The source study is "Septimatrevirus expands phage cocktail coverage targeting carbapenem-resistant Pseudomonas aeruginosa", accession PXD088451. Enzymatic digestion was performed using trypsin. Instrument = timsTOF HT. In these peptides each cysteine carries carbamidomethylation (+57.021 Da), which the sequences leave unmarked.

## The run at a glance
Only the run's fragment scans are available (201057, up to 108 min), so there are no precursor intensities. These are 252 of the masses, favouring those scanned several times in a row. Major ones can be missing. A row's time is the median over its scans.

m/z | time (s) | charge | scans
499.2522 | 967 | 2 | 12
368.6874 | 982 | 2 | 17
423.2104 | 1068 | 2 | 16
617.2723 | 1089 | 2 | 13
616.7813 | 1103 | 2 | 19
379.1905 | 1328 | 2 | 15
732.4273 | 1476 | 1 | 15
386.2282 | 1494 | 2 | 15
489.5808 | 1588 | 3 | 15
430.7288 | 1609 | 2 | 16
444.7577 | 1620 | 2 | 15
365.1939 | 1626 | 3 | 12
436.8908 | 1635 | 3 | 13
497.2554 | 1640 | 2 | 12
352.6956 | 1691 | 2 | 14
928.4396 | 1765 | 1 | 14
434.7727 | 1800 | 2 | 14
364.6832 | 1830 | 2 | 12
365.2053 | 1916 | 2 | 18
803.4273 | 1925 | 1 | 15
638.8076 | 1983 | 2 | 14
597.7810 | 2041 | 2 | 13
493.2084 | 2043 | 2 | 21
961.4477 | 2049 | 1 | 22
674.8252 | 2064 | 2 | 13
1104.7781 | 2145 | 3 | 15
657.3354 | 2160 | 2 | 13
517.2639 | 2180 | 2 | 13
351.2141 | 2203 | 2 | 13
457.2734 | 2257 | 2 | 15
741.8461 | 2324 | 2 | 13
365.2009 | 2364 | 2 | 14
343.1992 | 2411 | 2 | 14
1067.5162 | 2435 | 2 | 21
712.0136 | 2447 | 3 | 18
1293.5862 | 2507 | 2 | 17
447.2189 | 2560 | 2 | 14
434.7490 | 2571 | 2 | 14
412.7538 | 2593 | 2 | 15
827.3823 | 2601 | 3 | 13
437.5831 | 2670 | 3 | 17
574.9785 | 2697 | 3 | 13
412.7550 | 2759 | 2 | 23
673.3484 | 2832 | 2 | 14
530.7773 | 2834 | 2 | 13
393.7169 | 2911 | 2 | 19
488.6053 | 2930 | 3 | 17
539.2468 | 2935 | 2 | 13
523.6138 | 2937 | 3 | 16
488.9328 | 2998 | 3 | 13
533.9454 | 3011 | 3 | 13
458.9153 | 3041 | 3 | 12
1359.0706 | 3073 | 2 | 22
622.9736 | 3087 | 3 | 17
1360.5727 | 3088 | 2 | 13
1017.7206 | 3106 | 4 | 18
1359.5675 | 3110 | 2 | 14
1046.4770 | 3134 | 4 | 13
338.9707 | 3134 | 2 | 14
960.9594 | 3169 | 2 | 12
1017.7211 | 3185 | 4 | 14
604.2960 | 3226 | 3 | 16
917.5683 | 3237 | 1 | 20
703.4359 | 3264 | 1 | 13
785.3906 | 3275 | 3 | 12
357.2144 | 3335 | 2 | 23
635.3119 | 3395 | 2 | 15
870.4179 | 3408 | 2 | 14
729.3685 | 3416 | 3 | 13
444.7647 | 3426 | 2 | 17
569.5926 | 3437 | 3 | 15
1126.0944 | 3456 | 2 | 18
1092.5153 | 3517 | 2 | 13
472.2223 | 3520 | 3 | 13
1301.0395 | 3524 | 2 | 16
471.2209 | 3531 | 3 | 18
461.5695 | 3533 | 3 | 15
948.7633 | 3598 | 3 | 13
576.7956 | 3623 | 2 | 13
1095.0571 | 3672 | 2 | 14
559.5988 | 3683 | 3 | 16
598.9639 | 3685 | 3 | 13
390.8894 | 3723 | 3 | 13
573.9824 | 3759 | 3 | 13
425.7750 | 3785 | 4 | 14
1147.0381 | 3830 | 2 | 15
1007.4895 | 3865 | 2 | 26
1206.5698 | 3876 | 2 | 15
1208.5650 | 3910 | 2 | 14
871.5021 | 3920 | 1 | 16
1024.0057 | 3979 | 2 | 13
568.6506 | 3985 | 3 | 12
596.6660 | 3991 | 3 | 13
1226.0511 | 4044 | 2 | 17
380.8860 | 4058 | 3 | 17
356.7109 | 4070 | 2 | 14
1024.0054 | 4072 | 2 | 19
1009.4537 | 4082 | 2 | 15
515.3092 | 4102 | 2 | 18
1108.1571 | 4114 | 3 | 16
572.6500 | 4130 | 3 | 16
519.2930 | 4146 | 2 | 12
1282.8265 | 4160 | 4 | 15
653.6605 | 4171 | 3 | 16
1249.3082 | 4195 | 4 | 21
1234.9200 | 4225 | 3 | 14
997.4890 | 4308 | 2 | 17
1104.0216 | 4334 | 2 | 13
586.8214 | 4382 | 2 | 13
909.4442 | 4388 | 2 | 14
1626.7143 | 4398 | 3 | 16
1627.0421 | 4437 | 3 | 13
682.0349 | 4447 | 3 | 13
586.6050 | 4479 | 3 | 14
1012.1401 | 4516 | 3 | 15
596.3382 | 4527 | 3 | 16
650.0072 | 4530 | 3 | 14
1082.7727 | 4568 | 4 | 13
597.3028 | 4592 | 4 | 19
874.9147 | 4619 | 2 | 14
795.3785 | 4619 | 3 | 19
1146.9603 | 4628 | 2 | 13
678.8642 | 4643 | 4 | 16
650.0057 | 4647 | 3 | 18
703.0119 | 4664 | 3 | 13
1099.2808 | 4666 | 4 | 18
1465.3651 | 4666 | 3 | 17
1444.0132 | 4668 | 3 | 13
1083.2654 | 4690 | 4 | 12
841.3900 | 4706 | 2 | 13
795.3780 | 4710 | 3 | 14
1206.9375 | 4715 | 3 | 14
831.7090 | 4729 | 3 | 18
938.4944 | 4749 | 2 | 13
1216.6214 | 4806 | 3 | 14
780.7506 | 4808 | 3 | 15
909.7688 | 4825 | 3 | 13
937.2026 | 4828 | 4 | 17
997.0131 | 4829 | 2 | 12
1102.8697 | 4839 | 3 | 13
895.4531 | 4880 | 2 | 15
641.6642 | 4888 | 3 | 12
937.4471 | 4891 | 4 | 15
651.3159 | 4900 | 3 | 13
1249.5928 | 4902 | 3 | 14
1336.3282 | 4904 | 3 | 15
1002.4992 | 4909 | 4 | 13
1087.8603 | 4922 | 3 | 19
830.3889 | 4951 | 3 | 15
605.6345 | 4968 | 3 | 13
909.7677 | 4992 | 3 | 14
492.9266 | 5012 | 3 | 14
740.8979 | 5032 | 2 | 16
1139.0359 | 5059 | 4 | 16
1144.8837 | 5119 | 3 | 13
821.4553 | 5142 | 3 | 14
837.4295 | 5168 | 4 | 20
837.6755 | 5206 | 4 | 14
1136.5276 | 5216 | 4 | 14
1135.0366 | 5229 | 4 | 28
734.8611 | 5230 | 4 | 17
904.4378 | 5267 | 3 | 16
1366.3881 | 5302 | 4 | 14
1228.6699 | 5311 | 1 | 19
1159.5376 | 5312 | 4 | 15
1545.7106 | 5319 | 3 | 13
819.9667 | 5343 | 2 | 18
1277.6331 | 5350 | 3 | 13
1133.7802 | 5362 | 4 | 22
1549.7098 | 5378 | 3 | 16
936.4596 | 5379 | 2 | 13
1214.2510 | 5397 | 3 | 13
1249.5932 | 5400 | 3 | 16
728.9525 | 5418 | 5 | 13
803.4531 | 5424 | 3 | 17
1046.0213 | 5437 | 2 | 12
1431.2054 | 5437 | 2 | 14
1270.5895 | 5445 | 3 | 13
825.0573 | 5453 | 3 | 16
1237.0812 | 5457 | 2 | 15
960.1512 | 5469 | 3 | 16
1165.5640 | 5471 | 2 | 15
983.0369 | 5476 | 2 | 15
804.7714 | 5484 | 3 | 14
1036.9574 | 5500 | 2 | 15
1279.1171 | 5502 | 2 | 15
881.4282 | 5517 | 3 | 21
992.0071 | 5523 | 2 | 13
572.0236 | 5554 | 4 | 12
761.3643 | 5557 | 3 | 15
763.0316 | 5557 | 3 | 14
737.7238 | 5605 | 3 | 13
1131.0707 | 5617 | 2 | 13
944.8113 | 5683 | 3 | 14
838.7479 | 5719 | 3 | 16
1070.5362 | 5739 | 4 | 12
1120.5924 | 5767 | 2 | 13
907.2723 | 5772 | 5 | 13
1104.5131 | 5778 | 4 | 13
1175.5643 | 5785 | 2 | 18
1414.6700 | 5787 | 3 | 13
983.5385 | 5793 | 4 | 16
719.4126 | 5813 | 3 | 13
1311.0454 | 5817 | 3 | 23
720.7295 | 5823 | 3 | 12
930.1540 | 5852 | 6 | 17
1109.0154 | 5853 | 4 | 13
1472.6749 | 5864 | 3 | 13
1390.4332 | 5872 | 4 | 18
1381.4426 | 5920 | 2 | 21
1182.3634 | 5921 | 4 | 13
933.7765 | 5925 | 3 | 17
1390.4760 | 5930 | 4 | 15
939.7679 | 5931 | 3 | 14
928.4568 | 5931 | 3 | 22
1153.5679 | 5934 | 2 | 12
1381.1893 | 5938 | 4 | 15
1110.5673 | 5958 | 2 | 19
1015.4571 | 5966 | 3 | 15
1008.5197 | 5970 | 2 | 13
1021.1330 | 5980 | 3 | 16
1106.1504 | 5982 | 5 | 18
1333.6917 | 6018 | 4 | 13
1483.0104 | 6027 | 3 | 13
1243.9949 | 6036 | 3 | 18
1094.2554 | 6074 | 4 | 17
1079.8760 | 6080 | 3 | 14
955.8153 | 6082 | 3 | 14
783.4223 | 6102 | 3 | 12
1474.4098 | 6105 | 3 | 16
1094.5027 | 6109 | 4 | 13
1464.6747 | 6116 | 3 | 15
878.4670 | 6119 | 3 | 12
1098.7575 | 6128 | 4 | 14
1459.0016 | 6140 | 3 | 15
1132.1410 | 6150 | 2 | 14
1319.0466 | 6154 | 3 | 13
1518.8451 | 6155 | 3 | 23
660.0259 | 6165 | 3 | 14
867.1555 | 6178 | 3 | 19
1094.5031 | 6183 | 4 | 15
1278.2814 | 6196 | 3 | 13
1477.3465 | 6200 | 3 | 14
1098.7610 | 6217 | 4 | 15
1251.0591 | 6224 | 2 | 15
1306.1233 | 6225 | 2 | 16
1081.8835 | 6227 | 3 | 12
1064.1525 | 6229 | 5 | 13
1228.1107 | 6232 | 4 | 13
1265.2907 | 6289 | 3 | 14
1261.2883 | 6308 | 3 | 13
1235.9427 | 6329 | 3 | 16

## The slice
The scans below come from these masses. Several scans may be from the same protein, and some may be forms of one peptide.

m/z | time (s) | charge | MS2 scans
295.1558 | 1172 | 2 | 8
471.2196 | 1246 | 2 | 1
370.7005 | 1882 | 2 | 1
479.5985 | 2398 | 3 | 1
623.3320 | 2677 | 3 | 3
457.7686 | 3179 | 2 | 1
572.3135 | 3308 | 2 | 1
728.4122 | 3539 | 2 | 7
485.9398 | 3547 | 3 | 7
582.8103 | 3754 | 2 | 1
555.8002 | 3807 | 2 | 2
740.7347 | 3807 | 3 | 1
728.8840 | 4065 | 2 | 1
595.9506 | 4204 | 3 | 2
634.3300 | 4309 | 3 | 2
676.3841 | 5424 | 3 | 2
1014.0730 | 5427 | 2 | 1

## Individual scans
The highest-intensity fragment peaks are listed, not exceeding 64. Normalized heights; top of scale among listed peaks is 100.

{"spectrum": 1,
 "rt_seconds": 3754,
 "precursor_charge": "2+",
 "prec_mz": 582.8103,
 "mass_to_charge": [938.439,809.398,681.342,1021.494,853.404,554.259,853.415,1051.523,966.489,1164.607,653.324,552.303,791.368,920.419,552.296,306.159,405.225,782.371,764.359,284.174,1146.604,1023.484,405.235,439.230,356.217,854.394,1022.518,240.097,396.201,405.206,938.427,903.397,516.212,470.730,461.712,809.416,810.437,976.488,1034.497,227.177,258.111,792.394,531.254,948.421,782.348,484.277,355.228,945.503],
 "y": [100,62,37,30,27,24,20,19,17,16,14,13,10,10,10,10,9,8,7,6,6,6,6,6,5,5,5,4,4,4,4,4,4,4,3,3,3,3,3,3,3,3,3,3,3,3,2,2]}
Top hit: LLEQEFVMR
Confidence: 0.99
Labelled peaks: 938.44 y7+ | 809.40 y6+ | 681.34 y5+ | 1051.52 y8+ | 1164.61 precursor+ | 552.30 y4+ | 306.16 y2+ | 405.23 y3+ | 356.22 b3+ | 240.10 int. EQ-H2O | 396.20 y6-H2O++ | 405.21 y6++ | 1034.50 y8-NH3+ | 227.18 b2+ | 258.11 int. EQ | 484.28 b4+

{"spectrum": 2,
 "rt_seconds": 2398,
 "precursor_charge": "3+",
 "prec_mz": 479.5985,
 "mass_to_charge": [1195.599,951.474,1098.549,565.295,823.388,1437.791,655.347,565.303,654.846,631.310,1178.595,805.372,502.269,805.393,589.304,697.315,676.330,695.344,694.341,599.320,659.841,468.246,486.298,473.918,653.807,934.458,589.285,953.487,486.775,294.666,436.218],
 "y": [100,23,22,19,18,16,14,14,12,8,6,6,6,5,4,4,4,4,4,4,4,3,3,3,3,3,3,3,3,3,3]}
Top hit: KLPFKEEPASYK
Confidence: 0.99
Labelled peaks: 1195.60 y10+ | 951.47 y8+ | 1098.55 y9+ | 565.30 y5+ | 823.39 y7+ | 655.35 y11++ isotope | 654.85 y11++ | 631.31 int. PFKEE | 805.37 y7-H2O+ | 502.27 int. PFKE | 589.30 y10-H2O++ | 676.33 y6-H2O+ | 694.34 y6+ | 468.25 y4+ | 473.92 precursor-NH3+++ | 934.46 y8-NH3+

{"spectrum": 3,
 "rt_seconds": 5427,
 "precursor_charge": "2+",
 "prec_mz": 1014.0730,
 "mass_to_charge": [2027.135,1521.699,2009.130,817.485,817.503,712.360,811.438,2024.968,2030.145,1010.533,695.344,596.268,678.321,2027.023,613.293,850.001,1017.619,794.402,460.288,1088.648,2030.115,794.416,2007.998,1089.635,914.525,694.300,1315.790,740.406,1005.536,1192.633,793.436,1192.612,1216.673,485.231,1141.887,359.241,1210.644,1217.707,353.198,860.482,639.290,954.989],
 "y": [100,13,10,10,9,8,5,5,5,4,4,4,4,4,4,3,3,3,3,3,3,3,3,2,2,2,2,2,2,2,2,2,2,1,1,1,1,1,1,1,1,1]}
Top hit: QAEVGQVVQATVPIFTLAR
Confidence: 0.99
Labelled peaks: 2027.14 precursor+ | 817.49 y7+ | 712.36 b7+ | 811.44 b8+ | 1010.53 b10+ | 695.34 b7-NH3+ | 596.27 b6-NH3+ | 613.29 b6+ | 850.00 y16++ | 1017.62 y9+ | 794.40 b8-NH3+ | 460.29 y4+ | 1088.65 y10+ | 914.53 y17++ | 1315.79 y12+ | 1005.54 precursor-NH3++ | 1192.63 b12-H2O+ | 485.23 b5+ | 359.24 y3+ | 1210.64 b12+

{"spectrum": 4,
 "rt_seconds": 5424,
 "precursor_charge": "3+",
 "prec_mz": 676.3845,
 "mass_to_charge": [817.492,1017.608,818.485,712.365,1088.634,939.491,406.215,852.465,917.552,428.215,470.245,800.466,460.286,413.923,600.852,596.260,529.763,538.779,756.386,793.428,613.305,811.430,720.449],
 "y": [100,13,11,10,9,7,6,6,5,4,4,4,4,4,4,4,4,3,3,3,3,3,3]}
Same neutral mass as scan 3, at another charge and at about the same time. Shared peaks include that scan's b6+, b7+, b8+, y4+, y7+, y9+ and y10+.
Top hit: QAEVGQVVQATVPIFTLAR
Confidence: 0.99
Labelled peaks: 817.49 y7+ | 1017.61 y9+ | 712.37 b7+ | 1088.63 y10+ | 939.49 b9+ | 428.22 b4+ | 800.47 y15++ | 460.29 y4+ | 596.26 b6-NH3+ | 793.43 b8-H2O+ | 613.31 b6+ | 811.43 b8+ | 720.45 y6+

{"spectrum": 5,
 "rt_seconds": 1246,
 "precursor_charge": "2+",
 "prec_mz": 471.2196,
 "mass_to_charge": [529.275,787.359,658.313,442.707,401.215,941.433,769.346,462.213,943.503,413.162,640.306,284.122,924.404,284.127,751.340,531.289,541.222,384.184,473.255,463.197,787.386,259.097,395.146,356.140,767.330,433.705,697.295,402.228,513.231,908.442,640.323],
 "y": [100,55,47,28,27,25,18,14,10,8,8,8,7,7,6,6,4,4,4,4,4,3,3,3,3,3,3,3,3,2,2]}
Top hit: GPEEGAPER
Confidence: 0.99
Labelled peaks: 529.28 y5+ | 787.36 y7+ | 658.31 y6+ | 442.71 y8++ | 401.22 y3+ | 941.43 precursor+ | 769.35 y7-H2O+ | 462.21 precursor-H2O++ | 413.16 b4+ | 640.31 y6-H2O+ | 284.12 b3+ | 541.22 b6+ | 384.18 y3-NH3+ | 767.33 b8+ | 433.71 y8-H2O++ | 513.23 a6+

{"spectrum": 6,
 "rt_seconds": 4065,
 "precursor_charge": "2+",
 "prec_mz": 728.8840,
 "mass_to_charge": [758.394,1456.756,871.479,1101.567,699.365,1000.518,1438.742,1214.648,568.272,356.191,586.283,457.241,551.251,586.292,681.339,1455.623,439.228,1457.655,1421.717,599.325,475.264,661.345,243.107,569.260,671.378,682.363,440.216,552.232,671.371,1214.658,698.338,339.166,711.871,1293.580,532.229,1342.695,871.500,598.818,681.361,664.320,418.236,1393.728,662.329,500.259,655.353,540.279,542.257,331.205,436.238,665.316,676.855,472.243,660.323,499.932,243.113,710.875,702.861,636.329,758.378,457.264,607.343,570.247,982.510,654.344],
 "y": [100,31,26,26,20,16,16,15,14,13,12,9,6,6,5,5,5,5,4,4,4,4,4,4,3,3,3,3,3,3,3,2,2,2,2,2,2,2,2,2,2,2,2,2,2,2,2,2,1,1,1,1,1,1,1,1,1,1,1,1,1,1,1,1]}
Top hit: NQLTEIPWGSGVR
Confidence: 0.99
Labelled peaks: 758.39 y7+ | 1456.76 precursor+ | 871.48 y8+ | 1101.57 y10+ | 699.37 b6+ | 1000.52 y9+ | 1214.65 y11+ | 568.27 b5-H2O+ | 356.19 b3+ | 586.28 b5+ | 457.24 b4+ | 439.23 b4-H2O+ | 599.33 y11-NH3++ | 475.26 y5+ | 661.35 y6+ | 243.11 b2+ | 569.26 b5-NH3+ | 440.22 b4-NH3+ | 671.37 a6+ | 339.17 b3-NH3+ | 1342.70 y12+ | 598.82 y11-H2O++ | 681.36 b6-H2O+ | 418.24 y4+ | 331.21 y3+ | 436.24 y8++ | 457.26 int. LTEI | 982.51 b8+

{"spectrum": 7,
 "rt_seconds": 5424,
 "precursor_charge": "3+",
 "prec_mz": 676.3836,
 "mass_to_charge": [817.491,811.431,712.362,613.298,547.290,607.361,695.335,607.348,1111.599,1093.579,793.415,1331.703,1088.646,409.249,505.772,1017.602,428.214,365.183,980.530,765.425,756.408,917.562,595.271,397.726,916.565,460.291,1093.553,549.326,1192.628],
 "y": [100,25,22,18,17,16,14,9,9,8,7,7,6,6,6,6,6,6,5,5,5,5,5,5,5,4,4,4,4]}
Same neutral mass as scan 3, in a different charge state and at about the same time. Shared peaks include scan 3's b6+, b7+, b8+, y4+, y7+, y9+ and y10+.
Top hit: QAEVGQVVQATVPIFTLAR
Confidence: 0.99
Labelled peaks: 817.49 y7+ | 811.43 b8+ | 712.36 b7+ | 613.30 b6+ | 607.36 y5+ | 695.34 b7-NH3+ | 793.42 b8-H2O+ | 1088.65 y10+ | 409.25 y7++ | 1017.60 y9+ | 428.21 b4+ | 917.56 y8+ isotope | 916.57 y8+ | 460.29 y4+ | 1093.55 b11-H2O+ | 1192.63 b12-H2O+

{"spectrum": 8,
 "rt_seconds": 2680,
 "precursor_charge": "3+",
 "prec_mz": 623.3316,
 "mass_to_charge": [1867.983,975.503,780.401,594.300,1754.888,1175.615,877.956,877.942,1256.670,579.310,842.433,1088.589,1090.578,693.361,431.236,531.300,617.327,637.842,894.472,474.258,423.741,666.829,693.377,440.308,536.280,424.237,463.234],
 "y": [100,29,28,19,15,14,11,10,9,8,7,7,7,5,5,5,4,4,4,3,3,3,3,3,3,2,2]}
Top hit: IAVRPHGDEISVYQGAR
Confidence: 0.99
Labelled peaks: 1867.98 precursor+ | 975.50 b9+ | 780.40 y7+ | 594.30 y5+ | 1754.89 y16+ | 1175.62 b11+ | 877.96 y16++ | 1256.67 b12-H2O+ | 579.31 b11-H2O++ | 842.43 y15++ | 1088.59 b10+ | 693.36 y6+ | 431.24 y4+ | 617.33 precursor-H2O+++ | 637.84 b12++ | 423.74 b8++ | 536.28 b10-NH3++

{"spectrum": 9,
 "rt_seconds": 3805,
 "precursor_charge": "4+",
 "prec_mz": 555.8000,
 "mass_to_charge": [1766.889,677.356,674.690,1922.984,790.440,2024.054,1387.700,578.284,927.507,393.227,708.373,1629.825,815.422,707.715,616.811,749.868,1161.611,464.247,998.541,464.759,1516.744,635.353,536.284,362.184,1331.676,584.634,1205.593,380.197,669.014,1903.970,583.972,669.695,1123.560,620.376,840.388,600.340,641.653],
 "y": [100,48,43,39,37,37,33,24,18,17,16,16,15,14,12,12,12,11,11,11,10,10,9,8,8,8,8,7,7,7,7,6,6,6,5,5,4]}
Top hit: VVVGVHIEPEYAHLVNTSTR
Confidence: 0.99
Labelled peaks: 1766.89 y15+ | 677.36 y6+ | 674.69 y18+++ | 1922.98 y17+ | 790.44 y7+ | 1387.70 y12+ | 578.28 y5+ | 927.51 y8+ | 393.23 int. VGVH | 1629.83 y14+ | 815.42 y14++ | 707.72 y19+++ | 749.87 y13-H2O++ | 1161.61 y10+ | 464.25 y4+ | 998.54 y9+ | 1516.74 y13+ | 362.18 int. HIE-H2O | 380.20 int. HIE | 641.65 y17+++

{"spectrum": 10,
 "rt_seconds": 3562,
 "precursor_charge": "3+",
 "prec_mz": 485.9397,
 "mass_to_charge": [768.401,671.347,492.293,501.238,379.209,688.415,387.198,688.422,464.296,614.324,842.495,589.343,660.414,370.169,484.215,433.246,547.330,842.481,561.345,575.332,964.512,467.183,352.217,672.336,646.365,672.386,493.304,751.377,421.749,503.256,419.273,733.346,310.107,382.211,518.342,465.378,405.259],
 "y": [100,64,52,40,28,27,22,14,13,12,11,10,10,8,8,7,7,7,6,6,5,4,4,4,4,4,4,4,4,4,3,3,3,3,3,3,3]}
Top hit: IGAHIPVPGINPDR
Confidence: 0.99
Labelled peaks: 768.40 y7+ | 671.35 y6+ | 492.29 b5+ | 501.24 y4+ | 379.21 b4+ | 688.42 b7+ | 387.20 y3+ | 464.30 a5+ | 614.32 y5+ | 842.50 b9+ | 589.34 b6+ | 660.41 a7+ | 370.17 y3-NH3+ | 484.22 y4-NH3+ | 964.51 y9+ | 751.38 y7-NH3+ | 421.75 b9++ | 382.21 int. PGIN

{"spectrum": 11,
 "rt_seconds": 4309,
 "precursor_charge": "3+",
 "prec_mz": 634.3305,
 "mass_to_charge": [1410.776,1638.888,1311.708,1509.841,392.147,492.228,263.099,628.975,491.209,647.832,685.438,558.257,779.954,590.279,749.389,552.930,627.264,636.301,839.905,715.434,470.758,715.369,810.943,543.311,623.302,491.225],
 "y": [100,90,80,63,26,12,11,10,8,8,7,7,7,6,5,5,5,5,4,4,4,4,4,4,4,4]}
Top hit: DFEVVPEERN(+0.98)GLQVLR
Confidence: 0.85
Not ruled out: none of these - 0.15
Labelled peaks: 1410.78 y12+ | 1638.89 y14+ | 1311.71 y11+ | 1509.84 y13+ | 392.15 b3+ | 685.44 y6+ | 590.28 b5+ | 810.94 y14-H2O++ | 543.31 y9++

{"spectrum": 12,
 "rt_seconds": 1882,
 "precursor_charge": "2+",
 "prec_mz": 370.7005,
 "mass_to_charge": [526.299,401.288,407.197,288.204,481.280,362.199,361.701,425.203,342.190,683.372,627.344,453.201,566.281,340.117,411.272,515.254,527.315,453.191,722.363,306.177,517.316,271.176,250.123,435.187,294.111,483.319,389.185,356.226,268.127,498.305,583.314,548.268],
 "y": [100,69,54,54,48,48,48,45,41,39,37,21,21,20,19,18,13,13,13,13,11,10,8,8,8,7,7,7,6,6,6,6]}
Top hit: unknown

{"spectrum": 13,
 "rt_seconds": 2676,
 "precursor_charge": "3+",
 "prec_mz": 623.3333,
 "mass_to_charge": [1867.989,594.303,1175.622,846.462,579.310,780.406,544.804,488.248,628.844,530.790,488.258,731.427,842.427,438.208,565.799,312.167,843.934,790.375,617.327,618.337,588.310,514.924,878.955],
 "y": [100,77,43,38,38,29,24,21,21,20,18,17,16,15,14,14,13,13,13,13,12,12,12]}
Same precursor as scan 8 and at about the same time. The peaks in common include that scan's b11+, y5+, y7+ and y15++.
Top hit: IAVRPHGDEISVYQGAR
Confidence: 0.90
Labelled peaks: 1867.99 precursor+ | 594.30 y5+ | 1175.62 b11+ | 846.46 b8+ | 579.31 b11-H2O++ | 780.41 y7+ | 544.80 b10++ | 628.84 b12-H2O++ | 488.26 b9++ | 731.43 b7+ | 842.43 y15++ | 617.33 precursor-H2O+++ | 588.31 b11++

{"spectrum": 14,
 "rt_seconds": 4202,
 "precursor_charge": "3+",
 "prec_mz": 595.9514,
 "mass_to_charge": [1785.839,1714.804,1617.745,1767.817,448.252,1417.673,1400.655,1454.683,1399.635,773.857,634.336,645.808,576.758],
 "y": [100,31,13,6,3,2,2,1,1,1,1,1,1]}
Top hit: APAEQASSHSWWPFGK
Confidence: 0.90
Labelled peaks: 1785.84 precursor+ | 1714.80 y15+ | 1617.75 y14+ | 448.25 y4+ | 1417.67 y12+ | 773.86 y13++ | 634.34 y5+ | 576.76 b11++

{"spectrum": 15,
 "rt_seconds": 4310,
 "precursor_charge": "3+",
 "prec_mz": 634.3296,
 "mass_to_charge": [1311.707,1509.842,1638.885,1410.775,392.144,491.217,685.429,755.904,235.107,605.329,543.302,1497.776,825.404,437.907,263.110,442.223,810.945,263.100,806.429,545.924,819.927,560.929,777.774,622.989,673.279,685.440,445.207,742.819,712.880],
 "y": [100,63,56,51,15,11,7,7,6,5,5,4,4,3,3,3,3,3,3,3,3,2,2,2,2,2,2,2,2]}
Same precursor as scan 11 and at about the same time. Recurring here: scan 11's b3+, y6+, y9++, y11+, y12+, y13+ and y14+.
Top hit: DFEVVPEERN(+0.98)GLQVLR
Confidence: 0.85
Not ruled out: none of these - 0.15
Labelled peaks: 1311.71 y11+ | 1509.84 y13+ | 1638.89 y14+ | 1410.78 y12+ | 392.14 b3+ | 491.22 b4+ | 235.11 a2+ | 543.30 y9++ | 810.95 y14-H2O++ | 263.10 b2+ | 685.44 y6+

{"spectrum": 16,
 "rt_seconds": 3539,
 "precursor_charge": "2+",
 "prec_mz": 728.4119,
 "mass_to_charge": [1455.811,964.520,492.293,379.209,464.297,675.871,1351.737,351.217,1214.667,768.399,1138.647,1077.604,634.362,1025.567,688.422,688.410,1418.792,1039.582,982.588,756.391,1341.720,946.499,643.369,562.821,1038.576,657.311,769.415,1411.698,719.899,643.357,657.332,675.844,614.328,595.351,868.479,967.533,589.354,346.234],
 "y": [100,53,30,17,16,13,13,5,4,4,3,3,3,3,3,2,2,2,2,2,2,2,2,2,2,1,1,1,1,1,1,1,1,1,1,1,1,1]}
The same neutral mass as scan 10, in a different charge state and at about the same time. Recurring here: that scan's b4+, b5+, b6+, b7+, y5+, y7+ and y9+.
Top hit: IGAHIPVPGINPDR
Confidence: 0.99
Labelled peaks: 1455.81 precursor+ | 964.52 y9+ | 492.29 b5+ | 379.21 b4+ | 464.30 a5+ | 351.22 a4+ | 1214.67 y11+ | 768.40 y7+ | 1077.60 y10+ | 688.41 b7+ | 946.50 y9-H2O+ | 719.90 precursor-NH3++ | 643.36 y12++ | 614.33 y5+ | 589.35 b6+

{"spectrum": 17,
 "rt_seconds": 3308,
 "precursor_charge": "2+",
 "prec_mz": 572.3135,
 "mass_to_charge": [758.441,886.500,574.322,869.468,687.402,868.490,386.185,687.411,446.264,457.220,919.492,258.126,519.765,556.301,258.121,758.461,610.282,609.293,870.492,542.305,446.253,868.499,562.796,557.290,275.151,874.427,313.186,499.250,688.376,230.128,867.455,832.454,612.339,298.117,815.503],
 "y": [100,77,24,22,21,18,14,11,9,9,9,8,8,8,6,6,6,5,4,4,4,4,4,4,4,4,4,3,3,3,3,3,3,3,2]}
Top hit: AWQAIQEGLK
Confidence: 0.99
Labelled peaks: 758.44 y7+ | 886.50 y8+ | 574.32 y5+ | 869.47 y8-NH3+ | 687.40 y6+ | 868.49 y8-H2O+ | 386.19 b3+ | 446.26 y4+ | 457.22 b4+ | 258.13 b2+ | 556.30 y5-H2O+ | 557.29 y5-NH3+ | 313.19 int. QAI | 230.13 a2+

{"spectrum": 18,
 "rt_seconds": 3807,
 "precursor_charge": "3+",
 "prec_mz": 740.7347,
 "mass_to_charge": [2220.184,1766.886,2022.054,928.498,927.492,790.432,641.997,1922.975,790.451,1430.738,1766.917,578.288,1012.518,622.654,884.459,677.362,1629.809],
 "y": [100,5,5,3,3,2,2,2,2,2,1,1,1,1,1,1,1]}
The same neutral mass as scan 9, at another charge and at about the same time. Recurring here: that scan's y5+, y6+, y7+, y8+, y14+, y15+ and y17+.
Top hit: VVVGVHIEPEYAHLVNTSTR
Confidence: 0.90
Labelled peaks: 2220.18 precursor+ | 1766.89 y15+ | 2022.05 y18+ | 928.50 y8+ isotope | 927.49 y8+ | 1922.98 y17+ | 790.45 y7+ | 1430.74 b13+ | 578.29 y5+ | 677.36 y6+ | 1629.81 y14+

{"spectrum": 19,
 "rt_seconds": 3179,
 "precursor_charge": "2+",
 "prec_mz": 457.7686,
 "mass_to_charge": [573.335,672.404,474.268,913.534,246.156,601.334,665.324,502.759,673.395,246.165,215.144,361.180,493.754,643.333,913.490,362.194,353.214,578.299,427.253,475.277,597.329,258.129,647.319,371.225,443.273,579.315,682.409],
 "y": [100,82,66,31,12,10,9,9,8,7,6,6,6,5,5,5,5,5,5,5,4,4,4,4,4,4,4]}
Top hit: EIVVLDAR
Confidence: 0.99
Labelled peaks: 573.34 y5+ | 672.40 y6+ | 474.27 y4+ | 246.16 y2+ | 361.18 y3+ | 427.25 int. VVLD

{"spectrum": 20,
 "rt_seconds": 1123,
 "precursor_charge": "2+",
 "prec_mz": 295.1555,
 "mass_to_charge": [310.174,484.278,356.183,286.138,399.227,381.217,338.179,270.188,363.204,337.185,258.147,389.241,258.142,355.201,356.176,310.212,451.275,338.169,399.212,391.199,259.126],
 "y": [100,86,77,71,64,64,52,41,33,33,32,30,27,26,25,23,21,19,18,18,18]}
Top hit: unknown

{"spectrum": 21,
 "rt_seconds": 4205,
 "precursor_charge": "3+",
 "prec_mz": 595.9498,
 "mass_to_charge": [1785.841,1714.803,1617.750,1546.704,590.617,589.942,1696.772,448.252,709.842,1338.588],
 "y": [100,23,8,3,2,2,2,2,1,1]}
Same precursor as scan 14 and at about the same time. Shared peaks include that scan's y4+, y14+ and y15+.
Top hit: APAEQASSHSWWPFGK
Confidence: 0.90
Labelled peaks: 1785.84 precursor+ | 1714.80 y15+ | 1617.75 y14+ | 1546.70 y13+ | 589.94 precursor-H2O+++ | 1696.77 y15-H2O+ | 448.25 y4+ | 1338.59 b12+

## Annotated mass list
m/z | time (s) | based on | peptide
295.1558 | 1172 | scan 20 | unlabelled
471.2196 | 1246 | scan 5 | GPEEGAPER
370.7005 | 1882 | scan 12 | unlabelled
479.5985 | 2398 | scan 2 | KLPFKEEPASYK
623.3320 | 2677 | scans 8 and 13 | IAVRPHGDEISVYQGAR
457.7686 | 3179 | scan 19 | EIVVLDAR
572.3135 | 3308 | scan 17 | AWQAIQEGLK
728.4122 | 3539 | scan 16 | IGAHIPVPGINPDR
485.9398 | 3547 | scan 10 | IGAHIPVPGINPDR
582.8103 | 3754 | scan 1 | LLEQEFVMR
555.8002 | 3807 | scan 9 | VVVGVHIEPEYAHLVNTSTR
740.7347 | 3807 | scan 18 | VVVGVHIEPEYAHLVNTSTR
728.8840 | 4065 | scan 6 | NQLTEIPWGSGVR
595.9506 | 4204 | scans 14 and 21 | APAEQASSHSWWPFGK
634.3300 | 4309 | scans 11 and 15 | DFEVVPEERN(+0.98)GLQVLR
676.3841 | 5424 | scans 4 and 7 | QAEVGQVVQATVPIFTLAR
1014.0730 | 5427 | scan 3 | QAEVGQVVQATVPIFTLAR